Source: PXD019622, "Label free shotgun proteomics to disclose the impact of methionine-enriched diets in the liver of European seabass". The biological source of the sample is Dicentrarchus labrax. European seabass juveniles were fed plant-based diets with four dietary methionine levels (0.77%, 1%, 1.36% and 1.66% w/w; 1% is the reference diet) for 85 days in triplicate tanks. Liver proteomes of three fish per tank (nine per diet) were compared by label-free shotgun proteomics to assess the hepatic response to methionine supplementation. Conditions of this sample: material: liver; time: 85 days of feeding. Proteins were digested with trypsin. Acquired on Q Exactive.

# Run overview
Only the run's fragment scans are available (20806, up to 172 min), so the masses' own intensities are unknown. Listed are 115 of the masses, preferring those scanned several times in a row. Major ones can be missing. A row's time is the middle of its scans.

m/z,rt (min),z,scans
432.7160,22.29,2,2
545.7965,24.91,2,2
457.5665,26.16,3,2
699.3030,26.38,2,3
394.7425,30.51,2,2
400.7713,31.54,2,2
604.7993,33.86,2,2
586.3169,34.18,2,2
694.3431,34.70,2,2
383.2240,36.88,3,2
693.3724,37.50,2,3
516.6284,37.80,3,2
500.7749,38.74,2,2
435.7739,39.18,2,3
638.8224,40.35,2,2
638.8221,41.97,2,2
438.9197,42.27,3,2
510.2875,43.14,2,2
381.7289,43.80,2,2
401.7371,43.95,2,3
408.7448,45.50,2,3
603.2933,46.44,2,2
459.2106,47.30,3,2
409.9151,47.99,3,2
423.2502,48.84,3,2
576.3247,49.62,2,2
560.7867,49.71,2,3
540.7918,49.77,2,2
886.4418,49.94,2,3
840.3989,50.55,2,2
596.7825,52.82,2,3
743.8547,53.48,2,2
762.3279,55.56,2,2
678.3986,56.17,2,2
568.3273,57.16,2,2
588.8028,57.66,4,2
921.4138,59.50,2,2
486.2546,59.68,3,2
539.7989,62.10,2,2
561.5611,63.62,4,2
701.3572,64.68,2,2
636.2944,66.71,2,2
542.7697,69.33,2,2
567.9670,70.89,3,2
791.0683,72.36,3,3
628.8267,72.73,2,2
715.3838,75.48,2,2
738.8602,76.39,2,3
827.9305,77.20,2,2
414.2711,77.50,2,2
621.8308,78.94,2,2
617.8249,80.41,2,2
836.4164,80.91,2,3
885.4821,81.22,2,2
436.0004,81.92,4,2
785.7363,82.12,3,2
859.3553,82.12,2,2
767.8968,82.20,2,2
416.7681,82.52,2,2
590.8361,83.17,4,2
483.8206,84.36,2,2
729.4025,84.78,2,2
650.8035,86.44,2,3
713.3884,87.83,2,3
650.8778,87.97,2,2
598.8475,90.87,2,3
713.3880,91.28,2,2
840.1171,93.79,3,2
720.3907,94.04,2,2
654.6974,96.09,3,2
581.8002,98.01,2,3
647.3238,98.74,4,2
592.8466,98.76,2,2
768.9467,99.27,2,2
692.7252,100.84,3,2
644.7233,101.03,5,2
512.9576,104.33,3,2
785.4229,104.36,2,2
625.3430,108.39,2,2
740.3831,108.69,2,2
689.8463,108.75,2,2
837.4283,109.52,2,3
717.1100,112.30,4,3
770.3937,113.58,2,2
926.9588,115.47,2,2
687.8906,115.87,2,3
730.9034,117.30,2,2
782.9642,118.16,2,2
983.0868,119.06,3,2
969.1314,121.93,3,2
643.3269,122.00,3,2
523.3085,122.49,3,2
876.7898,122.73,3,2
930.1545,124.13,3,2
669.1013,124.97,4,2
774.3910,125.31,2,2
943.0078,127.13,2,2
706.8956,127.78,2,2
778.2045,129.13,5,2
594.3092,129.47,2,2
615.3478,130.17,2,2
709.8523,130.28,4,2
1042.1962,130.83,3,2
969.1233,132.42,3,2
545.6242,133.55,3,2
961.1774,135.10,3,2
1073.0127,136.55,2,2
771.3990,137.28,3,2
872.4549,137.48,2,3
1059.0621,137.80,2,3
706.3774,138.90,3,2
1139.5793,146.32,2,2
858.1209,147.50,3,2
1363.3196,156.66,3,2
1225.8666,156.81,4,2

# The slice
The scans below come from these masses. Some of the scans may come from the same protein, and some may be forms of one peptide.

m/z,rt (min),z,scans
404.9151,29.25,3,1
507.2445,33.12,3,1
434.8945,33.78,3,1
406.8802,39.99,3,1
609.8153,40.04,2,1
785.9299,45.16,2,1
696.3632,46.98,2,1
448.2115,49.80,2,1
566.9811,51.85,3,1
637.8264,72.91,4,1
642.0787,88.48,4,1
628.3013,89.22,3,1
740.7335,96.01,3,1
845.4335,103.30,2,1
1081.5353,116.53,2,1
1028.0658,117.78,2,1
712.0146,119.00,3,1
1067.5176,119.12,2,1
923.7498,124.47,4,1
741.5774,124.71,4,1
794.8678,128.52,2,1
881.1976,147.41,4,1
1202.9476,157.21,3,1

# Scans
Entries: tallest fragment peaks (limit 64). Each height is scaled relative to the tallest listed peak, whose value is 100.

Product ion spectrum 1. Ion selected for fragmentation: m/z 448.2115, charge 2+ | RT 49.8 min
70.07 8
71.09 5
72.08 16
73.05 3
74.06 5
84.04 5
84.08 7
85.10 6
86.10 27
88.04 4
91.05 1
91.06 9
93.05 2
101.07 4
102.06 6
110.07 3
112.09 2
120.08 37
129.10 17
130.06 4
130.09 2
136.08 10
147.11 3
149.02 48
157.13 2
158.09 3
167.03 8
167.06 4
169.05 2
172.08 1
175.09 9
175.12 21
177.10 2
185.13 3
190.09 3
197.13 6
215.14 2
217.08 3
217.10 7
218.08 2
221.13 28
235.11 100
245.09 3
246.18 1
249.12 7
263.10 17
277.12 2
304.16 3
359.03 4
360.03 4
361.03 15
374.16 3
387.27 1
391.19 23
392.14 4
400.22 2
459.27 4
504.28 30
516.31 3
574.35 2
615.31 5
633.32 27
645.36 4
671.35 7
Explained peaks:
| m/z | ion |
|---|---|
| 175.12 | y1 +R |
| 304.16 | y2 +E |
| 391.19 | y3 +S |
| 504.28 | y4 +I |
| 633.32 | y5 +E |
| 263.10 | b2 +DF |
| 392.14 | b3 +E |
| 158.09 | y1-17 |
| 374.16 | y3-17 |
| 615.31 | y5-18 |
| 245.09 | b2-18 |
| 88.04 | a1 |
| 235.11 | a2 |
| 217.08 | internal-SE |
| 249.12 | internal-FE-28 |
| 277.12 | internal-FE |
| 84.04 | imm. E-18 |
| 86.10 | imm. L/I |
| 102.06 | imm. E |
| 112.09 | imm. R-17 |
| 120.08 | imm. F |
Best hit: DFEISER, probability 0.99
Protein: Zgc:64106 (zgc:64106, A0A8P4GEM3)

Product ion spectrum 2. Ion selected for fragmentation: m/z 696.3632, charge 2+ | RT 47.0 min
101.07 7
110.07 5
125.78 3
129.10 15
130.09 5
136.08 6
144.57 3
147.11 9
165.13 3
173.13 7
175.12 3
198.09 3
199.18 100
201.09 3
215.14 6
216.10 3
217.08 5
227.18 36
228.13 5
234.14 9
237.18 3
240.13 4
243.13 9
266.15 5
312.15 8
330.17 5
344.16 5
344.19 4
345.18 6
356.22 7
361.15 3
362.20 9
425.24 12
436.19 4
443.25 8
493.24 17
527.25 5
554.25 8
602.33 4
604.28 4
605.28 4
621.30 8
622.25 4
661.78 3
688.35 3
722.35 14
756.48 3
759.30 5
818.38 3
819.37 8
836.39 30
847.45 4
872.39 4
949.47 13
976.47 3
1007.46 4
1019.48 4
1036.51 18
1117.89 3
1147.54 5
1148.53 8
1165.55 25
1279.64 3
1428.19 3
Explained peaks:
| m/z | ion |
|---|---|
| 147.11 | y1 +K |
| 234.14 | y2 +S |
| 362.20 | y3 +Q |
| 493.24 | y4 +M |
| 621.30 | y5 +Q |
| 722.35 | y6 +T |
| 836.39 | y7 +N |
| 949.47 | y8 +I |
| 1036.51 | y9 +S |
| 1165.55 | y10 +E |
| 227.18 | b2 +II |
| 356.22 | b3 +E |
| 443.25 | b4 +S |
| 129.10 | y1-18 |
| 130.09 | y1-17 |
| 344.19 | y3-18 |
| 345.18 | y3-17 |
| 604.28 | y5-17 |
| 818.38 | y7-18 |
| 819.37 | y7-17 |
| 1019.48 | y9-17 |
| 1147.54 | y10-18 |
| 1148.53 | y10-17 |
| 425.24 | b4-18 |
| 199.18 | a2 |
| 198.09 | internal-NT-18 |
| 215.14 | internal-IE-28 |
| 216.10 | internal-NT |
| 217.08 | internal-ES |
| 228.13 | internal-IN |
| 243.13 | internal-IE |
| 312.15 | internal-IES-18 |
| 330.17 | internal-IES |
| 344.16 | internal-NTQ |
| 361.15 | internal-TQM |
| 101.07 | imm. Q |
Best hit: IIESINTQMQSK, probability 0.99
Protein: Prefoldin subunit 2 (A0A8C4F3T1)

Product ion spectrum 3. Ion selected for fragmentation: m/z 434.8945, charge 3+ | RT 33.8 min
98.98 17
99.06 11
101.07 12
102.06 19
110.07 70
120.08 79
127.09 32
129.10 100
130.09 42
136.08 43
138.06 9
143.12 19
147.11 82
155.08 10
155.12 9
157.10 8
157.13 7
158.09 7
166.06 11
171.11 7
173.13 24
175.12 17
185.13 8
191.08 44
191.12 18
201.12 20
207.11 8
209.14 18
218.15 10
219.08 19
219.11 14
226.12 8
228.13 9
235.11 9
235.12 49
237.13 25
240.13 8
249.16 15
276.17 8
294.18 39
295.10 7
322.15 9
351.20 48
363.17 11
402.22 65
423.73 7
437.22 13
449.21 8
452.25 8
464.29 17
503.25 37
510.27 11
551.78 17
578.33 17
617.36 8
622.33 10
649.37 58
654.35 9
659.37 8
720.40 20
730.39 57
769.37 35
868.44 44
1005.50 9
Explained peaks:
| m/z | ion |
|---|---|
| 147.11 | y1 +K |
| 294.18 | y2 +F |
| 452.25 | y4 +GT |
| 654.35 | y6 +TT |
| 769.37 | y7 +D |
| 868.44 | y8 +V |
| 1005.50 | y9 +H |
| 503.25 | y9^2 |
| 551.78 | y10^2 +P |
| 201.12 | b2 +IS |
| 129.10 | y1-18 |
| 130.09 | y1-17 |
| 276.17 | y2-18 |
| 173.13 | a2 |
| 322.15 | internal-SPH |
| 449.21 | internal-PHVD |
| 110.07 | imm. H |
| 120.08 | imm. F |
Best hit: ISPHVDTTGTFK, probability 0.99
Protein: Arachidonate--CoA ligase (A0A8C4GS35)

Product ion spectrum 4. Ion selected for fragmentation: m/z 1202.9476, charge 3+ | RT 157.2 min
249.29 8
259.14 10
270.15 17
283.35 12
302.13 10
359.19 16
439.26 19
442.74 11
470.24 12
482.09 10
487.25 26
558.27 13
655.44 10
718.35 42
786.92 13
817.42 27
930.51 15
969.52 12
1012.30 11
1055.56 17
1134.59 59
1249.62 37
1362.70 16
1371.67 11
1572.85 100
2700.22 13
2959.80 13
Explained peaks:
| m/z | ion |
|---|---|
| 718.35 | y6 |
| 817.42 | y7 +V |
| 930.51 | y8 +L |
| 1134.59 | y10 +GF |
| 1249.62 | y11 +D |
| 1362.70 | y12 +L |
| 1572.85 | y14 +PL |
| 786.92 | y14^2 |
| 359.19 | b4 |
| 487.25 | b5 +Q |
| 1055.56 | b10 |
| 270.15 | b3-18 |
| 302.13 | internal-VSD |
| 439.26 | internal-PLLD |
| 470.24 | internal-PQML |
Best hit: SSLAQPQMLVVSDVSDMFVPLLDGFLVNVNESR, probability 0.90
Protein: Protein transport protein Sec24C (sec24c, A0A8C4IK23)

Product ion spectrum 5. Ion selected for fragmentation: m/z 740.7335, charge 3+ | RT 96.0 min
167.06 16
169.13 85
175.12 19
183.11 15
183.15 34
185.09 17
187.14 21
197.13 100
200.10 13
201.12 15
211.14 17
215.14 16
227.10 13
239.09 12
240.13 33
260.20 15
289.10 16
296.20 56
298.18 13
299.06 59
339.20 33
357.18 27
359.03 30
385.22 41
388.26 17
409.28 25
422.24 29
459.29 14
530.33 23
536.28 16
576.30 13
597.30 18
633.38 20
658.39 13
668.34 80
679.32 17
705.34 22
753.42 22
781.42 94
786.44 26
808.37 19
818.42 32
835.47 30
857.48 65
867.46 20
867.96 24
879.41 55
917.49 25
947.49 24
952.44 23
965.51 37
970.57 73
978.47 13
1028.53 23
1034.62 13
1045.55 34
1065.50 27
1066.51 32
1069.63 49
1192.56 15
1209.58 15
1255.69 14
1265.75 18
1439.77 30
Explained peaks:
| m/z | ion |
|---|---|
| 576.30 | y5 |
| 705.34 | y6 +E |
| 818.42 | y7 +I |
| 917.49 | y8 +V |
| 1045.55 | y9 +Q |
| 1255.69 | y11 +PI |
| 1439.77 | y13 +PS |
| 385.22 | b3 +RLD |
| 597.30 | b5 +PD |
| 668.34 | b6 +A |
| 781.42 | b7 +I |
| 965.51 | b9 +PS |
| 201.12 | y2-17 |
| 1028.53 | y9-17 |
| 947.49 | b9-18 |
| 753.42 | a7 |
| 298.18 | internal-IPS |
| 339.20 | internal-PIQ |
Best hit: RLDPDAIPSPIQVIEDDKAK, probability 0.50; alternatively RIDPDAIPSPIQVIEDDKAK, probability 0.50
The sequence fits with Ile and with Leu.
Protein: Protein transport protein Sec24C (sec24c, A0A8C4IK23)
Probably mixed in: EKPEVSSDHSLPPLNNFSVAEC[Carbamidomethyl]QLMK (4+, m/z 739.86): y5 679.32, y6 808.37, y7 879.41, y8 978.47, y9 1065.50, b11 1209.58

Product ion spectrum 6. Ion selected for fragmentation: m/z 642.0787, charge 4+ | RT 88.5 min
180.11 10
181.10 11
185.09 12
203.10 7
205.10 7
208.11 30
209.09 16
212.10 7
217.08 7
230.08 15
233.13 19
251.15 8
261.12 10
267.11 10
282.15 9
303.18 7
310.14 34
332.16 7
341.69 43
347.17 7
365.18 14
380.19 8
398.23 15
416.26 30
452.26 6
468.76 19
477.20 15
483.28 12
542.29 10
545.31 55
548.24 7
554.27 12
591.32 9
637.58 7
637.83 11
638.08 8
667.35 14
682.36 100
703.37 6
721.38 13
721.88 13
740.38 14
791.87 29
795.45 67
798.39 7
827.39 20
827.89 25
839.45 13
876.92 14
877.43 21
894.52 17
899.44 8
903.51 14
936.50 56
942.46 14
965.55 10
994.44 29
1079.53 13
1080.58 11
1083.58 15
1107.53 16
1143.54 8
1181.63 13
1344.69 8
Explained peaks:
| m/z | ion |
|---|---|
| 303.18 | y2 +QR |
| 416.26 | y3 +I |
| 545.31 | y4 +E |
| 682.36 | y5 +H |
| 341.69 | y5^2 |
| 795.45 | y6 +I |
| 398.23 | y6^2 |
| 894.52 | y7 +V |
| 965.55 | y8 +A |
| 483.28 | y8^2 |
| 1080.58 | y9 +D |
| 1181.63 | y10 +T |
| 591.32 | y10^2 |
| 1344.69 | y11 +Y |
| 721.38 | y12^2 +P |
| 703.37 | y18^3 |
| 208.11 | b2-18 |
| 209.09 | b2-17 |
| 310.14 | b3-17 |
| 994.44 | b9-17 |
| 1107.53 | b10-17 |
| 554.27 | b10-17^2 |
| 791.87 | b14-18^2 |
| 827.39 | b15-18^2 |
| 876.92 | b16-18^2 |
| 637.58 | prec-18^4 |
| 212.10 | internal-PN |
| 217.08 | internal-TD |
| 233.13 | internal-PY-28 |
| 251.15 | internal-IH |
| 261.12 | internal-PY |
| 267.11 | internal-HE |
| 380.19 | internal-IHE |
| 477.20 | internal-PYTD |
| 548.24 | internal-PYTDA |
| 637.83 | prec-18^4 M+1 |
| 638.08 | prec-18^4 M+2 |
| 721.88 | y12^2 M+1 |
| 827.89 | b15-18^2 M+1 |
| 877.43 | b16-18^2 M+1 |
Best hit: QPTMADRPNLPYTDAVIHEIQR, probability 0.99
Protein: Cytochrome P450, family 2, subfamily N, polypeptide 13 (A0A8C4EUE6)

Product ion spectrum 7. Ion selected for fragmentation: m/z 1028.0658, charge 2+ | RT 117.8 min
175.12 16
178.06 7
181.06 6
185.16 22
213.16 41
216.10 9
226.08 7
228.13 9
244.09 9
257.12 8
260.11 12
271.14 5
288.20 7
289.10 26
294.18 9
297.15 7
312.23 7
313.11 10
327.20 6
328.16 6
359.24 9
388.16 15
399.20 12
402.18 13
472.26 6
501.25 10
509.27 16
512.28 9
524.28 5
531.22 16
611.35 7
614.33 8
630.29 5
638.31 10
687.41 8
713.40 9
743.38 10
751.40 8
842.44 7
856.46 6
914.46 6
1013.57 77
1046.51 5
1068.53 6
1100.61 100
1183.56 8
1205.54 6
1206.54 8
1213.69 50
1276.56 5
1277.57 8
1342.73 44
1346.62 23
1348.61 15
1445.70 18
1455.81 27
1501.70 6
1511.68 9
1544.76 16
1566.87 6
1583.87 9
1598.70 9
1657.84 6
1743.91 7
Explained peaks:
| m/z | ion |
|---|---|
| 175.12 | y1 +R |
| 288.20 | y2 +L |
| 359.24 | y3 +A |
| 687.41 | y6 +SLQ |
| 1013.57 | y9 +PQT |
| 1100.61 | y10 +S |
| 1213.69 | y11 +I |
| 1342.73 | y12 +E |
| 1455.81 | y13 +L |
| 1583.87 | y14 +Q |
| 1743.91 | y15 +C[Carbamidomethyl] |
| 213.16 | b2 +VL |
| 312.23 | b3 +V |
| 472.26 | b4 +C[Carbamidomethyl] |
| 713.40 | b6 +QL |
| 842.44 | b7 +E |
| 185.16 | a2 |
| 260.11 | internal-VC[Carbamidomethyl] |
| 289.10 | internal-C[Carbamidomethyl]Q |
| 388.16 | internal-VC[Carbamidomethyl]Q |
| 402.18 | internal-C[Carbamidomethyl]QL |
| 501.25 | internal-LVC[Carbamidomethyl]Q |
| 531.22 | internal-C[Carbamidomethyl]QLE |
Best hit: VLVC[Carbamidomethyl]QLEISPQTSLQALR, probability 0.99
Protein: Ribokinase (RBKS, A0A8C4HRY1)

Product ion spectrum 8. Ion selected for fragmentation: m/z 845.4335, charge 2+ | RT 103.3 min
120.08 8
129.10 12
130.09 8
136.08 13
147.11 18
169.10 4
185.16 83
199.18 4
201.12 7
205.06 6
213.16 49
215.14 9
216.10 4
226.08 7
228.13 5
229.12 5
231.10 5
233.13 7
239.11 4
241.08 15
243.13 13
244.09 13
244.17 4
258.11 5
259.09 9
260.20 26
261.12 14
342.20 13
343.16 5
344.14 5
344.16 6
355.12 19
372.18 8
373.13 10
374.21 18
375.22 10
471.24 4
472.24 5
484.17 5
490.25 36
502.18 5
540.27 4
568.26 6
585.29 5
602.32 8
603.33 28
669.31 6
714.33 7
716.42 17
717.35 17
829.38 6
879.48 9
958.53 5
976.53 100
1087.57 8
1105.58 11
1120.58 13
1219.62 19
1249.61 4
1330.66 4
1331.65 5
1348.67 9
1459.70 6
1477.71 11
Explained peaks:
| m/z | ion |
|---|---|
| 147.11 | y1 +K |
| 260.20 | y2 +L |
| 375.22 | y3 +D |
| 490.25 | y4 +D |
| 603.33 | y5 +I |
| 716.42 | y6 +L |
| 879.48 | y7 +Y |
| 976.53 | y8 +P |
| 1105.58 | y9 +E |
| 1219.62 | y10 +N |
| 1348.67 | y11 +E |
| 1477.71 | y12 +E |
| 213.16 | b2 +VL |
| 342.20 | b3 +E |
| 471.24 | b4 +E |
| 585.29 | b5 +N |
| 714.33 | b6 +E |
| 129.10 | y1-18 |
| 130.09 | y1-17 |
| 472.24 | y4-18 |
| 958.53 | y8-18 |
| 1087.57 | y9-18 |
| 1330.66 | y11-18 |
| 1459.70 | y12-18 |
| 568.26 | b5-17 |
| 185.16 | a2 |
| 201.12 | internal-ID-28 |
| 215.14 | internal-LE-28 |
| 216.10 | internal-EN-28 |
| 226.08 | internal-EN-18 |
| 229.12 | internal-ID |
| 231.10 | internal-EE-28 |
| 233.13 | internal-PY-28 |
| 241.08 | internal-EE-18 |
| 243.13 | internal-LE |
| 244.09 | internal-EN |
| 259.09 | internal-EE |
| 261.12 | internal-PY |
| 344.14 | internal-IDD |
| 355.12 | internal-EEN-18 |
| 372.18 | internal-LEE |
| 373.13 | internal-EEN |
| 374.21 | internal-PYL |
| 502.18 | internal-EENE |
| 602.32 | internal-PYLID |
| 717.35 | internal-PYLIDD |
| 136.08 | imm. Y |
| 1331.65 | y11-18 M+1 |
Best hit: VLEENEPYLIDDLK, probability 0.99
Protein: PYD and CARD domain containing (pycard, A0A8P4KMA8)

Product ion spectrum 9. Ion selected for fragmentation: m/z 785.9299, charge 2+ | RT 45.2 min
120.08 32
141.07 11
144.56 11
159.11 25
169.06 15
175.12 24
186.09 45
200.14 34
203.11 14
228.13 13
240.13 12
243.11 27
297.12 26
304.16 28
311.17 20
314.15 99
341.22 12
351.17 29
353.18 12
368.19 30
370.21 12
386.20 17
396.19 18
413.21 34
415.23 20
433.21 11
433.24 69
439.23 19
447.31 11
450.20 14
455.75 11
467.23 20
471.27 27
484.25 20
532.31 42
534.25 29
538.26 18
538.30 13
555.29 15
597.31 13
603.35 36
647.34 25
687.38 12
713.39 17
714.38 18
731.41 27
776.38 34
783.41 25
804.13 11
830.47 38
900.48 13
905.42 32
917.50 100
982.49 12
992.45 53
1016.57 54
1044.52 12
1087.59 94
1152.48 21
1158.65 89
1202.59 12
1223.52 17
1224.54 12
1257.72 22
Explained peaks:
| m/z | ion |
|---|---|
| 433.24 | y4 |
| 532.31 | y5 +V |
| 603.35 | y6 +A |
| 731.41 | y7 +Q |
| 830.47 | y8 +V |
| 917.50 | y9 +S |
| 1016.57 | y10 +V |
| 1158.65 | y12 +AA |
| 1257.72 | y13 +V |
| 186.09 | b2 +AN |
| 314.15 | b3 +Q |
| 413.21 | b4 +V |
| 484.25 | b5 +A |
| 555.29 | b6 +A |
| 415.23 | y4-18 |
| 713.39 | y7-18 |
| 714.38 | y7-17 |
| 900.48 | y9-17 |
| 169.06 | b2-17 |
| 297.12 | b3-17 |
| 396.19 | b4-17 |
| 467.23 | b5-17 |
| 538.26 | b6-17 |
| 200.14 | internal-QV-28 |
| 228.13 | internal-QV |
| 243.11 | internal-NQ |
| 341.22 | internal-VAAV |
| 370.21 | internal-QVAA |
| 386.20 | internal-SVQA |
Best hit: ANQVAAVSVQAVGTQK, probability 0.99
Protein: Ribokinase (RBKS, A0A8C4HRY1)

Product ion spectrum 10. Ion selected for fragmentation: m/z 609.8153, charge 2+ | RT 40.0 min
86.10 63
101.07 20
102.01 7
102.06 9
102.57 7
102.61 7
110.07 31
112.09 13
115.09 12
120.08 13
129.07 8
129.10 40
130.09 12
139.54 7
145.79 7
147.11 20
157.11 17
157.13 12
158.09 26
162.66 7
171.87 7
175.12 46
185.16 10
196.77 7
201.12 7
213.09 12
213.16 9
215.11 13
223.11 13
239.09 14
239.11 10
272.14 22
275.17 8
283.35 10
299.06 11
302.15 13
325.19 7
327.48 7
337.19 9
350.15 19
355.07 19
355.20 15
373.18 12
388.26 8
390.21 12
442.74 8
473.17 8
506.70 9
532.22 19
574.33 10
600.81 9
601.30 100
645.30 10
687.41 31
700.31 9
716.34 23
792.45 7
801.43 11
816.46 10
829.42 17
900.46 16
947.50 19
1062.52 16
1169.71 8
Explained peaks:
| m/z | ion |
|---|---|
| 175.12 | y1 +R |
| 390.21 | y4 +ASG |
| 574.33 | y6 +AI |
| 687.41 | y7 +L |
| 816.46 | y8 +E |
| 947.50 | y9 +M |
| 1062.52 | y10 +D |
| 272.14 | b2 +RD |
| 532.22 | b4 +ME |
| 645.30 | b5 +L |
| 716.34 | b6 +A |
| 829.42 | b7 +I |
| 900.46 | b8 +A |
| 157.11 | y1-18 |
| 158.09 | y1-17 |
| 215.11 | y2-17 |
| 302.15 | y3-17 |
| 373.18 | y4-17 |
| 801.43 | a7 |
| 600.81 | prec-18^2 |
| 601.30 | prec-17^2 |
| 86.10 | imm. L/I |
| 102.06 | imm. E |
| 112.09 | imm. R-17 |
Best hit: RDMELAIASGR, probability 0.99
Protein: Delta-1-pyrroline-5-carboxylate synthase (LOC127350395, A0A8C4I922)

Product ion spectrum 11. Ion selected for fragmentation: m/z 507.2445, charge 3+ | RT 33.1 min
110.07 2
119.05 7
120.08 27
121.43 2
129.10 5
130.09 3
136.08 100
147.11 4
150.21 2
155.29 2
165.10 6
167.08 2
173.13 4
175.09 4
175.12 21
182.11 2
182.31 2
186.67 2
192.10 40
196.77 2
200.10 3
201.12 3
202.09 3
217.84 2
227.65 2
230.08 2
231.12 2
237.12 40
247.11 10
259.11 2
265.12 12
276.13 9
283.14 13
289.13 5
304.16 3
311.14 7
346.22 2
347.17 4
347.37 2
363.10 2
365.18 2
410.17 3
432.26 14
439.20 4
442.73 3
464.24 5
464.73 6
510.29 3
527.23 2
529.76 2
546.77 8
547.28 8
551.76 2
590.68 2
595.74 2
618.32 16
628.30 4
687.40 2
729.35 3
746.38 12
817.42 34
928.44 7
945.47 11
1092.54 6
Explained peaks:
| m/z | ion |
|---|---|
| 175.12 | y1 +R |
| 304.16 | y2 +E |
| 432.26 | y3 +K |
| 547.28 | y4 +D |
| 618.32 | y5 +A |
| 746.38 | y6 +Q |
| 817.42 | y7 +A |
| 945.47 | y8 +Q |
| 1092.54 | y9 +F |
| 546.77 | y9^2 |
| 628.30 | y10^2 +Y |
| 265.12 | b2 +YT |
| 729.35 | y6-17 |
| 365.18 | y6-17^2 |
| 928.44 | y8-17 |
| 464.24 | y8-18^2 |
| 247.11 | b2-18 |
| 410.17 | b3-18 |
| 237.12 | a2 |
| 200.10 | internal-QA |
| 276.13 | internal-FQ |
| 283.14 | internal-YF-28 |
| 311.14 | internal-YF |
| 347.17 | internal-FQA |
| 439.20 | internal-YFQ |
| 120.08 | imm. F |
| 136.08 | imm. Y |
Best hit: YTYFQAQADKER, probability 0.99
Protein: Protein transport protein Sec24C (sec24c, A0A8C4IK23)

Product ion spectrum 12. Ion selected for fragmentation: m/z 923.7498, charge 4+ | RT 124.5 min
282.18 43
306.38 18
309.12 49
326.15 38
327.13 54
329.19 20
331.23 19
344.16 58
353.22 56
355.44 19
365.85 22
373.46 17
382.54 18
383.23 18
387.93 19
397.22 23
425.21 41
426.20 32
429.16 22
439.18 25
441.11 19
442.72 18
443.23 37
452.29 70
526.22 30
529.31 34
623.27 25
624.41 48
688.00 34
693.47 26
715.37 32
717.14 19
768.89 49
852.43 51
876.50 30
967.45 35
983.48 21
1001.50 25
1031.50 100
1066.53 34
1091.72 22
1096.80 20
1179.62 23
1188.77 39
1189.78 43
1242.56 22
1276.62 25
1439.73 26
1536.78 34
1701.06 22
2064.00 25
Explained peaks:
| m/z | ion |
|---|---|
| 529.31 | y5 |
| 715.37 | y7 +GE |
| 852.43 | y8 +H |
| 967.45 | y9 +D |
| 1066.53 | y10 +V |
| 1179.62 | y11 +L |
| 1439.73 | y13 +PY |
| 1536.78 | y14 +P |
| 768.89 | y14^2 |
| 1031.50 | y19^2 |
| 688.00 | y19^3 |
| 344.16 | b3 +QSQ |
| 443.23 | b4 +V |
| 326.15 | b3-18 |
| 327.13 | b3-17 |
| 425.21 | b4-18 |
| 426.20 | b4-17 |
| 876.50 | b9-18 |
| 282.18 | internal-PLA |
| 353.22 | internal-PLAA |
| 383.23 | internal-PLAT |
| 429.16 | internal-PDES |
| 439.18 | internal-PPDE |
| 452.29 | internal-PLAAV |
| 526.22 | internal-PPDES |
| 623.27 | internal-PPDESP |
Best hit: QSQVPLAAVIKPLATLPPDESPPYLVDHGESGPIR, probability 0.90
Protein: Protein transport protein Sec24C (sec24c, A0A8C4IK23)

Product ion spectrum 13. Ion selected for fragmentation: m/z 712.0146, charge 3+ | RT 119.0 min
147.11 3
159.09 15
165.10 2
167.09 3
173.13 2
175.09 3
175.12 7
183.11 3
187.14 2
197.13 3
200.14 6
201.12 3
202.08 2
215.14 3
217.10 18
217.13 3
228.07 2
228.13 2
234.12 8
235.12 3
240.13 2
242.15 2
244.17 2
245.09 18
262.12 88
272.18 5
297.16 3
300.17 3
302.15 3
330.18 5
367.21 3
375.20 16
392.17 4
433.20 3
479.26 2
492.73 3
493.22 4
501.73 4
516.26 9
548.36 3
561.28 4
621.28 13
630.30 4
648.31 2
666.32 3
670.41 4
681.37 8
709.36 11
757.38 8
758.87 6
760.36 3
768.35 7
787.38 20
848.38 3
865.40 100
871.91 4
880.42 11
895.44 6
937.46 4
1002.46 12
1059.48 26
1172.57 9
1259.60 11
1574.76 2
Explained peaks:
| m/z | ion |
|---|---|
| 175.12 | y1 +R |
| 392.17 | y3 +GC[Carbamidomethyl] |
| 493.22 | y4 +T |
| 621.28 | y6 +GA |
| 768.35 | y7 +F |
| 865.40 | y8 +P |
| 433.20 | y8^2 |
| 1002.46 | y9 +H |
| 501.73 | y9^2 |
| 1059.48 | y10 +G |
| 1172.57 | y11 +L |
| 1259.60 | y12 +S |
| 630.30 | y12^2 |
| 758.87 | y15^2 +GSL |
| 787.38 | y16^2 +G |
| 880.42 | y17^2 +W |
| 262.12 | b2 +FN |
| 375.20 | b3 +L |
| 561.28 | b4 +W |
| 757.38 | b14^2 |
| 848.38 | y8-17 |
| 492.73 | y9-18^2 |
| 871.91 | y17-17^2 |
| 245.09 | b2-17 |
| 234.12 | a2 |
| 173.13 | internal-SL-28 |
| 183.11 | internal-SL-18 |
| 200.14 | internal-NL-28 |
| 201.12 | internal-SL |
| 202.08 | internal-GGS |
| 228.13 | internal-NL |
| 235.12 | internal-HP |
| 272.18 | internal-LW-28 |
| 300.17 | internal-LW |
| 302.15 | internal-PFG |
| 159.09 | imm. W |
Best hit: FNLWGGSLSLGHPFGATGC[Carbamidomethyl]R, probability 0.99
Protein: Trifunctional enzyme subunit beta, mitochondrial (hadhb, A0A8C4DLP6)

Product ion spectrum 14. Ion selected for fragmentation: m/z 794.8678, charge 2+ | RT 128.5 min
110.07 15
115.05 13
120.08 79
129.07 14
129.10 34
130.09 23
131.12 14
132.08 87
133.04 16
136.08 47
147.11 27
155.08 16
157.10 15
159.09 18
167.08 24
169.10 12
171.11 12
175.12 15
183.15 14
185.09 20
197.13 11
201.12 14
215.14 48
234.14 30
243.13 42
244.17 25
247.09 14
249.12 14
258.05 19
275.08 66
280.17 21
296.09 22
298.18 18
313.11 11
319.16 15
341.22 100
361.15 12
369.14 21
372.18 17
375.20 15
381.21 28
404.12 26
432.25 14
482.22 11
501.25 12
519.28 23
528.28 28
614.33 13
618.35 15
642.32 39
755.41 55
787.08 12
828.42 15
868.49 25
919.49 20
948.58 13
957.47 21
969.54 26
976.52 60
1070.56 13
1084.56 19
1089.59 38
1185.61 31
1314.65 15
Explained peaks:
| m/z | ion |
|---|---|
| 147.11 | y1 +K |
| 234.14 | y2 +S |
| 381.21 | y3 +F |
| 528.28 | y4 +F |
| 642.32 | y5 +N |
| 755.41 | y6 +I |
| 868.49 | y7 +I |
| 969.54 | y8 +T |
| 1084.56 | y9 +D |
| 1185.61 | y10 +T |
| 1314.65 | y11 +E |
| 275.08 | b2 +NC[Carbamidomethyl] |
| 404.12 | b3 +E |
| 129.10 | y1-18 |
| 130.09 | y1-17 |
| 258.05 | b2-17 |
| 247.09 | a2 |
| 375.20 | internal-INF |
| 120.08 | imm. F |
| 133.04 | imm. C(cam) |
Best hit: NC[Carbamidomethyl]ETDTIINFFSK, probability 0.99
Protein: Protein transport protein Sec24C (sec24c, A0A8C4IK23)
Probably mixed in: IEEFLEDVLC[Carbamidomethyl]PPK (2+, m/z 794.90): b2 243.13, y2 244.17, y3 341.22, b3 372.18, y4 501.25, y5 614.33, y8 957.47, y9 1070.56

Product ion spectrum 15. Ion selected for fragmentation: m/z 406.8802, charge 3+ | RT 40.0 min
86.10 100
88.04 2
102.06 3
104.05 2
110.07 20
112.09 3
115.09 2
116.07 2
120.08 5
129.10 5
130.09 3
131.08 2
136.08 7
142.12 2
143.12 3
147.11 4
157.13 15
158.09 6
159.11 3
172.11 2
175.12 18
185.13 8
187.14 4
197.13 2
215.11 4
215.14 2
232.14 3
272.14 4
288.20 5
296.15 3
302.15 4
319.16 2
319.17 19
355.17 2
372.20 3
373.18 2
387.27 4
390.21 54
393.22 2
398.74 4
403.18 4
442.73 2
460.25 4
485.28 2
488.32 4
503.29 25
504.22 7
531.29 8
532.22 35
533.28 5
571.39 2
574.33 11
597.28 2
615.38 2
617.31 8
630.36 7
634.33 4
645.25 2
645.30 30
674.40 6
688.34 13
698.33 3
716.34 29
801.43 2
The same neutral mass as scan 10, in a different charge state and at about the same time. Shared peaks include scan 10's b2, b4, b5, b6, y1, y4 and y6.
Explained peaks:
| m/z | ion |
|---|---|
| 175.12 | y1 +R |
| 232.14 | y2 +G |
| 319.17 | y3 +S |
| 390.21 | y4 +A |
| 503.29 | y5 +I |
| 574.33 | y6 +A |
| 272.14 | b2 +RD |
| 403.18 | b3 +M |
| 532.22 | b4 +E |
| 645.30 | b5 +L |
| 716.34 | b6 +A |
| 158.09 | y1-17 |
| 215.11 | y2-17 |
| 302.15 | y3-17 |
| 372.20 | y4-18 |
| 373.18 | y4-17 |
| 485.28 | y5-18 |
| 698.33 | b6-18 |
| 504.22 | a4 |
| 617.31 | a5 |
| 688.34 | a6 |
| 157.13 | internal-LA-28 |
| 185.13 | internal-LA |
| 86.10 | imm. L/I |
| 88.04 | imm. D |
| 102.06 | imm. E |
| 104.05 | imm. M |
| 112.09 | imm. R-17 |
Best hit: RDMELAIASGR, probability 0.99
Protein: Delta-1-pyrroline-5-carboxylate synthase (LOC127350395, A0A8C4I922)

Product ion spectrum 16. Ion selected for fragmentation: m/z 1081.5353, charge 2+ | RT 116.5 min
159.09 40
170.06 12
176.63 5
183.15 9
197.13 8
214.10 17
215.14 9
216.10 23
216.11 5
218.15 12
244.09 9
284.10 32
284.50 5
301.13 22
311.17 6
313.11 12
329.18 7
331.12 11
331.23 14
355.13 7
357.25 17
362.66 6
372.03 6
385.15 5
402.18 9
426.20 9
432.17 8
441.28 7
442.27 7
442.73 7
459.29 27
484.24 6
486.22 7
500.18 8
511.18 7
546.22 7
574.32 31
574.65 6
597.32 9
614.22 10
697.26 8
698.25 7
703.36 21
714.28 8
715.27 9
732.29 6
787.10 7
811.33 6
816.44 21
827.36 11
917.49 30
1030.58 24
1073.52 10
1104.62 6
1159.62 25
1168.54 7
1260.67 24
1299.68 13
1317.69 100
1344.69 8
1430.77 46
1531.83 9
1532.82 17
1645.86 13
Explained peaks:
| m/z | ion |
|---|---|
| 218.15 | y2 +AK |
| 331.23 | y3 +L |
| 459.29 | y4 +Q |
| 574.32 | y5 +D |
| 703.36 | y6 +E |
| 816.44 | y7 +L |
| 917.49 | y8 +T |
| 1030.58 | y9 +I |
| 1159.62 | y10 +E |
| 1260.67 | y11 +T |
| 1317.69 | y12 +G |
| 1430.77 | y13 +L |
| 1531.83 | y14 +T |
| 1645.86 | y15 +N |
| 301.13 | b2 +WN |
| 402.18 | b3 +T |
| 732.29 | b6 +DNT |
| 441.28 | y4-18 |
| 442.27 | y4-17 |
| 1299.68 | y12-18 |
| 284.10 | b2-17 |
| 385.15 | b3-17 |
| 500.18 | b4-17 |
| 614.22 | b5-17 |
| 714.28 | b6-18 |
| 715.27 | b6-17 |
| 827.36 | b7-18 |
| 197.13 | internal-TL-18 |
| 215.14 | internal-TL |
| 216.10 | internal-NT |
| 244.09 | internal-DQ |
| 311.17 | internal-NTL-18 |
| 313.11 | internal-NTD-18 |
| 329.18 | internal-NTL |
| 331.12 | internal-NTD |
| 432.17 | internal-TDNT |
| 486.22 | internal-LEDQ |
| 159.09 | imm. W |
Best hit: WNTDNTLGTEITLEDQLAK, probability 0.99
Protein: Non-selective voltage-gated ion channel VDAC1 (A0A8C4ED46)

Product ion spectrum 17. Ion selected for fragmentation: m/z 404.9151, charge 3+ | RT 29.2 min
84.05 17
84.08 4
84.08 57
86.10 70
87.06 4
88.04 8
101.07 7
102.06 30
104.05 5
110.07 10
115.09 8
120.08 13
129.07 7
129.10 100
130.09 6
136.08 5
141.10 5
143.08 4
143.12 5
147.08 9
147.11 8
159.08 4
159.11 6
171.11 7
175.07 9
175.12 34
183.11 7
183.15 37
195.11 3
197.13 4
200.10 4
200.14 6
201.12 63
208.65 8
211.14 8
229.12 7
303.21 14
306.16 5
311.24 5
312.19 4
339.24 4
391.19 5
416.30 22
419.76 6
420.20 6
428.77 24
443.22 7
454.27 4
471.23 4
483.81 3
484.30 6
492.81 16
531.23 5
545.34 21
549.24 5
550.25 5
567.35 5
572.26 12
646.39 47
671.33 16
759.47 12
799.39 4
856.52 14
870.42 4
Explained peaks:
| m/z | ion |
|---|---|
| 175.12 | y1 +R |
| 646.39 | y5 |
| 759.47 | y6 +I |
| 856.52 | y7 +P |
| 428.77 | y7^2 |
| 492.81 | y8^2 +K |
| 229.12 | b2 +EV |
| 454.27 | b4 +KP |
| 567.35 | b5 +I |
| 419.76 | y7-18^2 |
| 483.81 | y8-18^2 |
| 484.30 | y8-17^2 |
| 102.06 | a1 |
| 201.12 | a2 |
| 339.24 | internal-KPI |
| 84.05 | imm. E-18 |
| 84.08 | imm. K-17 |
| 86.10 | imm. L/I |
Best hit: EVKPILTKER, probability 0.90
Protein: Cadherin domain-containing protein (A0A8C4EVH0)

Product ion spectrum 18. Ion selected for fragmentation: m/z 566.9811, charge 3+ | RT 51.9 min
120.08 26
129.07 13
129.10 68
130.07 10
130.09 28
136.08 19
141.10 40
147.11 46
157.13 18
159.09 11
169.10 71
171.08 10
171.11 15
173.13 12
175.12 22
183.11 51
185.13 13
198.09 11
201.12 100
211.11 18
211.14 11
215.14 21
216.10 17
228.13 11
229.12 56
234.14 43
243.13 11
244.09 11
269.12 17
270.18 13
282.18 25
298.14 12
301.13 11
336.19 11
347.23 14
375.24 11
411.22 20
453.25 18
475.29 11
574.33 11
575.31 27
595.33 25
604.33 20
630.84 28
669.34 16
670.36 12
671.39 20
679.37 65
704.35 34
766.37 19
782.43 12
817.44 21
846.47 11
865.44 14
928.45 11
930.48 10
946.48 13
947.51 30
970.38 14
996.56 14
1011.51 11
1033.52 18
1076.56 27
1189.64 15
Explained peaks:
| m/z | ion |
|---|---|
| 147.11 | y1 +K |
| 234.14 | y2 +S |
| 347.23 | y3 +I |
| 475.29 | y4 +Q |
| 604.33 | y5 +E |
| 846.47 | y7 +NK |
| 947.51 | y8 +T |
| 1076.56 | y9 +E |
| 1189.64 | y10 +L |
| 595.33 | y10^2 |
| 630.84 | y11^2 +A |
| 679.37 | y12^2 +P |
| 453.25 | y12^3 |
| 229.12 | b2 +EV |
| 129.10 | y1-18 |
| 130.09 | y1-17 |
| 670.36 | y12-18^2 |
| 211.11 | b2-18 |
| 201.12 | a2 |
| 282.18 | internal-LPA |
| 411.22 | internal-PALE |
Best hit: EVLPALETNKEQISK, probability 0.99
Protein: Prefoldin subunit 2 (A0A8C4F3T1)

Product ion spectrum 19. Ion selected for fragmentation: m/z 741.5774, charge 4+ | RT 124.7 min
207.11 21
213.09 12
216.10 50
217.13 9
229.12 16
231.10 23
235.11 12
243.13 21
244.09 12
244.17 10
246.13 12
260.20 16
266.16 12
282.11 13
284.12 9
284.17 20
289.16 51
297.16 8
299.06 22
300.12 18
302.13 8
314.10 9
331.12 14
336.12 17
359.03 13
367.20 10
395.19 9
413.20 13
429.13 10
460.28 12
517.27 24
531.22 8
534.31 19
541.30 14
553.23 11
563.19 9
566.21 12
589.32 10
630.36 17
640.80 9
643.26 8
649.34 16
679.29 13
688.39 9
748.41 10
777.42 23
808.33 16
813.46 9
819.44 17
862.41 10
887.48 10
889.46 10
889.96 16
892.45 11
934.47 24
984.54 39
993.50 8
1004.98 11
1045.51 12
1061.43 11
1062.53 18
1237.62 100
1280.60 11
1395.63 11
Explained peaks:
| m/z | ion |
|---|---|
| 284.17 | y2 +HK |
| 534.31 | y4 +HI |
| 649.34 | y5 +D |
| 748.41 | y6 +V |
| 819.44 | y7 +A |
| 934.47 | y8 +D |
| 1062.53 | y9 +Q |
| 1280.60 | y11 +SM |
| 640.80 | y11^2 |
| 1395.63 | y12 +D |
| 231.10 | b2 +TE |
| 566.21 | b5 +YGD |
| 679.29 | b6 +L |
| 808.33 | b7 +E |
| 266.16 | y2-18 |
| 1045.51 | y9-17 |
| 213.09 | b2-18 |
| 284.12 | internal-VDS-18 |
| 302.13 | internal-VDS |
| 336.12 | internal-YGD |
| 563.19 | internal-LEC[Carbamidomethyl]C[Carbamidomethyl] |
Best hit: TEYGDLEC[Carbamidomethyl]C[Carbamidomethyl]IEVVDSMQDAVDHIHK, probability 0.99
Protein: Delta-1-pyrroline-5-carboxylate synthase (LOC127350395, A0A8C4I922)

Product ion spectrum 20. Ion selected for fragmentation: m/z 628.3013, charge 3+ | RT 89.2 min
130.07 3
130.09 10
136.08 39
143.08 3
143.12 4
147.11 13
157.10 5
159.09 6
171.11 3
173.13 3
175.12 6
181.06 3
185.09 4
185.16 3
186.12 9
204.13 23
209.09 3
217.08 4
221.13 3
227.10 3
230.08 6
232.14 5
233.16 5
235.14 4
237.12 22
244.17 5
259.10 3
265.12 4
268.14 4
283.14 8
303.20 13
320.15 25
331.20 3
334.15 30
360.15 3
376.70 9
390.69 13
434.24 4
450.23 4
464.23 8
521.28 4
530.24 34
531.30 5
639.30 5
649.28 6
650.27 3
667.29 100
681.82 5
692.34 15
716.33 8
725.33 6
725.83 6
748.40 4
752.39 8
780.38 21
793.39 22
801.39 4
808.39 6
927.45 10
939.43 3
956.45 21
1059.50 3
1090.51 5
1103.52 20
Explained peaks:
| m/z | ion |
|---|---|
| 147.11 | y1 +K |
| 204.13 | y2 +G |
| 303.20 | y3 +V |
| 434.24 | y4 +M |
| 521.28 | y5 +S |
| 692.34 | y7 +GN |
| 793.39 | y8 +T |
| 956.45 | y9 +Y |
| 1103.52 | y10 +F |
| 268.14 | b2 +[Gln->pyro-Glu]-QR |
| 530.24 | b4 +FD |
| 667.29 | b5 +H |
| 334.15 | b5^2 |
| 780.38 | b6 +I |
| 390.69 | b6^2 |
| 927.45 | b7 +F |
| 464.23 | b7^2 |
| 1090.51 | b8 +Y |
| 681.82 | b11^2 +TGN |
| 725.33 | b12^2 +S |
| 130.09 | y1-17 |
| 186.12 | y2-18 |
| 939.43 | y9-17 |
| 649.28 | b5-18 |
| 650.27 | b5-17 |
| 716.33 | b12-18^2 |
| 639.30 | a5 |
| 752.39 | a6 |
| 157.10 | internal-VG |
| 237.12 | internal-YT-28 |
| 259.10 | internal-GNS |
| 265.12 | internal-YT |
| 360.15 | internal-TGNS |
| 136.08 | imm. Y |
| 725.83 | b12^2 M+1 |
Best hit: [Gln->pyro-Glu]-QRFDHIFYTGNSMVGK, probability 0.99
Protein: Aldehyde dehydrogenase (aldh3a2b, A0A8C4D9G3)

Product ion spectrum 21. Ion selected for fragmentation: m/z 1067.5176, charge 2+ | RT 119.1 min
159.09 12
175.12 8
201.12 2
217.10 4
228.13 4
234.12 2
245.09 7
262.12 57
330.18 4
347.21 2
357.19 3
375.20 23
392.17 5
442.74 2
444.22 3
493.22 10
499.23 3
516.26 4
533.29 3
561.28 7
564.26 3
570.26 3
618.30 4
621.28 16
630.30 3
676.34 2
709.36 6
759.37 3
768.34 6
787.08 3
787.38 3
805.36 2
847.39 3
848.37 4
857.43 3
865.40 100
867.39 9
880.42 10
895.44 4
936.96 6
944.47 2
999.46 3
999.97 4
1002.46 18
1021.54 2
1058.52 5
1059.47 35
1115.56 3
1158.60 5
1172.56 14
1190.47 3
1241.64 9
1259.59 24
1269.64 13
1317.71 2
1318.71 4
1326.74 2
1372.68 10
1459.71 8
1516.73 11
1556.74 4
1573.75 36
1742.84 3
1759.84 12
Same neutral mass as scan 13, at another charge and at about the same time. The peaks in common include that scan's y8, y9, y10, y11, y12, y12^2, y16^2 and y17^2.
Explained peaks:
| m/z | ion |
|---|---|
| 175.12 | y1 +R |
| 392.17 | y3 +GC[Carbamidomethyl] |
| 493.22 | y4 +T |
| 564.26 | y5 +A |
| 621.28 | y6 +G |
| 768.34 | y7 +F |
| 865.40 | y8 +P |
| 1002.46 | y9 +H |
| 1059.47 | y10 +G |
| 1172.56 | y11 +L |
| 1259.59 | y12 +S |
| 630.30 | y12^2 |
| 1372.68 | y13 +L |
| 1459.71 | y14 +S |
| 1516.73 | y15 +G |
| 1573.75 | y16 +G |
| 787.38 | y16^2 |
| 1759.84 | y17 +W |
| 880.42 | y17^2 |
| 936.96 | y18^2 +L |
| 262.12 | b2 +FN |
| 375.20 | b3 +L |
| 561.28 | b4 +W |
| 618.30 | b5 +G |
| 1269.64 | b12 |
| 847.39 | y8-18 |
| 848.37 | y8-17 |
| 1556.74 | y16-17 |
| 245.09 | b2-17 |
| 357.19 | b3-18 |
| 857.43 | b8-18 |
| 944.47 | b9-18 |
| 1115.56 | b11-17 |
| 234.12 | a2 |
| 347.21 | a3 |
| 533.29 | a4 |
| 1241.64 | a12 |
| 1058.52 | prec-18^2 |
| 201.12 | internal-SL |
| 228.13 | internal-NL |
| 159.09 | imm. W |
Best hit: FNLWGGSLSLGHPFGATGC[Carbamidomethyl]R, probability 0.99
Protein: Trifunctional enzyme subunit beta, mitochondrial (hadhb, A0A8C4DLP6)

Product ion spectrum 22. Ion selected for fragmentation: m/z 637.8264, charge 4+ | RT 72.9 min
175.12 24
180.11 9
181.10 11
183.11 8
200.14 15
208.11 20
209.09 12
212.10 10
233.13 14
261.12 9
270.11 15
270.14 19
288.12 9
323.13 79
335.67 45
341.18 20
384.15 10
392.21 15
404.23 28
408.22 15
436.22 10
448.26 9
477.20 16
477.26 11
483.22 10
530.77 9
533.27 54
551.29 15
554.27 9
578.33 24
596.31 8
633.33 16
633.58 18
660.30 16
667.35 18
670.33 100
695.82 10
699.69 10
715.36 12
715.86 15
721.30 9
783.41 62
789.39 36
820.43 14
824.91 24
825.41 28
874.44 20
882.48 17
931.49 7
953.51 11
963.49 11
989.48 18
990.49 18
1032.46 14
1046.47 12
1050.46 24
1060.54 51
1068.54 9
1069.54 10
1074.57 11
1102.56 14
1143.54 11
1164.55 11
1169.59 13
Explained peaks:
| m/z | ion |
|---|---|
| 175.12 | y1 +R |
| 404.23 | y3 +TQ |
| 533.27 | y4 +E |
| 670.33 | y5 +H |
| 335.67 | y5^2 |
| 783.41 | y6 +I |
| 392.21 | y6^2 |
| 882.48 | y7 +V |
| 953.51 | y8 +A |
| 477.26 | y8^2 |
| 1068.54 | y9 +D |
| 1169.59 | y10 +T |
| 715.36 | y12^2 +PY |
| 208.11 | b2-18 |
| 209.09 | b2-17 |
| 323.13 | b3-17 |
| 436.22 | b4-17 |
| 874.44 | b8-18 |
| 989.48 | b9-17 |
| 1102.56 | b10-17 |
| 551.29 | b10-18^2 |
| 789.39 | b14-18^2 |
| 824.91 | b15-18^2 |
| 633.33 | prec-18^4 |
| 212.10 | internal-PN |
| 233.13 | internal-PY-28 |
| 261.12 | internal-PY |
| 270.11 | internal-TDA-18 |
| 288.12 | internal-TDA |
| 477.20 | internal-PYTD |
| 667.35 | internal-PNLADR |
| 633.58 | prec-18^4 M+1 |
| 715.86 | y12^2 M+1 |
| 825.41 | b15-18^2 M+1 |
| 990.49 | b9-17 M+1 |
| 1069.54 | y9 M+1 |
Best hit: QPNLADRPNLPYTDAVIHETQR, probability 0.90
Protein: a variant or close relative of Cytochrome P450, family 2, subfamily N, polypeptide 13 (A0A8C4EUE6)

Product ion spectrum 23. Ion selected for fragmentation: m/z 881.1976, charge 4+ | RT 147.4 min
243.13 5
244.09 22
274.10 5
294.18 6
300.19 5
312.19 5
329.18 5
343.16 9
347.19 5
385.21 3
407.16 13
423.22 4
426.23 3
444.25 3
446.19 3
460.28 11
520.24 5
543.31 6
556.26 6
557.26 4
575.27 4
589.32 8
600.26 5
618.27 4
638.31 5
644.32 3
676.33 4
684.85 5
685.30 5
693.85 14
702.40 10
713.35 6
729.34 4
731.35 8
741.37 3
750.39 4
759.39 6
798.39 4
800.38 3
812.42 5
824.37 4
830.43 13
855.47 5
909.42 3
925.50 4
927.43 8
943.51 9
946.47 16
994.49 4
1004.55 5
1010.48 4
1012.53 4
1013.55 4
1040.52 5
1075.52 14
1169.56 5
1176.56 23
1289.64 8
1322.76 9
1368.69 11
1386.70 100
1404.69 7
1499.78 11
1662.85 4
Explained peaks: no assignments
Best hit: no peptide assigned

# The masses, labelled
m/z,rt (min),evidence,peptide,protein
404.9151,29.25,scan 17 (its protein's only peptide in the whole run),EVKPILTKER,Cadherin domain-containing protein (A0A8C4EVH0) (rests on one peptide)
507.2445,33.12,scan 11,YTYFQAQADKER,sec24c
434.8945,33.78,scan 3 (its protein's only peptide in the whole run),ISPHVDTTGTFK,Arachidonate--CoA ligase (A0A8C4GS35) (rests on one peptide)
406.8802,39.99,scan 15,RDMELAIASGR,Delta-1-pyrroline-5-carboxylate synthase (A0A8C4I922)
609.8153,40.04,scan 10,RDMELAIASGR,Delta-1-pyrroline-5-carboxylate synthase (A0A8C4I922)
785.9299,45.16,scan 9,ANQVAAVSVQAVGTQK,RBKS
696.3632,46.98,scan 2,IIESINTQMQSK,Prefoldin subunit 2 (A0A8C4F3T1)
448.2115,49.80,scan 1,DFEISER,Zgc:64106 (A0A8P4GEM3)
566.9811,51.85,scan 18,EVLPALETNKEQISK,Prefoldin subunit 2 (A0A8C4F3T1)
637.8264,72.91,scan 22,QPNLADRPNLPYTDAVIHETQR,"a variant or close relative of Cytochrome P450, family 2, subfamily N, polypeptide 13 (A0A8C4EUE6)"
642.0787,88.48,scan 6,QPTMADRPNLPYTDAVIHEIQR,"Cytochrome P450, family 2, subfamily N, polypeptide 13 (A0A8C4EUE6)"
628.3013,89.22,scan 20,[Gln->pyro-Glu]-QRFDHIFYTGNSMVGK,aldh3a2b
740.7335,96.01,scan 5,RLDPDAIPSPIQVIEDDKAK (I or L uncertain),sec24c
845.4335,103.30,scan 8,VLEENEPYLIDDLK,pycard
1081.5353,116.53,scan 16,WNTDNTLGTEITLEDQLAK,Non-selective voltage-gated ion channel VDAC1 (A0A8C4ED46)
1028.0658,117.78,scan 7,VLVC[Carbamidomethyl]QLEISPQTSLQALR,RBKS
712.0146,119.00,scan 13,FNLWGGSLSLGHPFGATGC[Carbamidomethyl]R,hadhb
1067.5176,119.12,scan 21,FNLWGGSLSLGHPFGATGC[Carbamidomethyl]R,hadhb
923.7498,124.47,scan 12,QSQVPLAAVIKPLATLPPDESPPYLVDHGESGPIR,sec24c
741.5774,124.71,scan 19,TEYGDLEC[Carbamidomethyl]C[Carbamidomethyl]IEVVDSMQDAVDHIHK,Delta-1-pyrroline-5-carboxylate synthase (A0A8C4I922)
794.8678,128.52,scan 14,NC[Carbamidomethyl]ETDTIINFFSK,sec24c
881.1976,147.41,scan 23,unassigned,-
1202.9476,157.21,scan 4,SSLAQPQMLVVSDVSDMFVPLLDGFLVNVNESR,sec24c

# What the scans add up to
- Scans 2 and 18: 2 peptides of Prefoldin subunit 2 (A0A8C4F3T1). These scans cover residues 116-142 of its 190 residues.
- Scans 4, 5, 11, 12 and 14: 5 peptides of Protein transport protein Sec24C (sec24c, A0A8C4IK23). These scans cover residues 505-524, 574-608, 747-779, 907-918 and 1025-1037 of its 1276 residues.
- Scans 6 and 22: 2 peptides of Cytochrome P450, family 2, subfamily N, polypeptide 13 (A0A8C4EUE6) or of its close relatives.
- Scans 7 and 9: 2 peptides of Ribokinase (RBKS, A0A8C4HRY1). These scans cover residues 138-155 and 284-299 of its 312 residues.
- Scans 10, 15 and 19: 2 peptides of Delta-1-pyrroline-5-carboxylate synthase (LOC127350395, A0A8C4I922). These scans cover residues 388-398 and 647-671 of its 776 residues.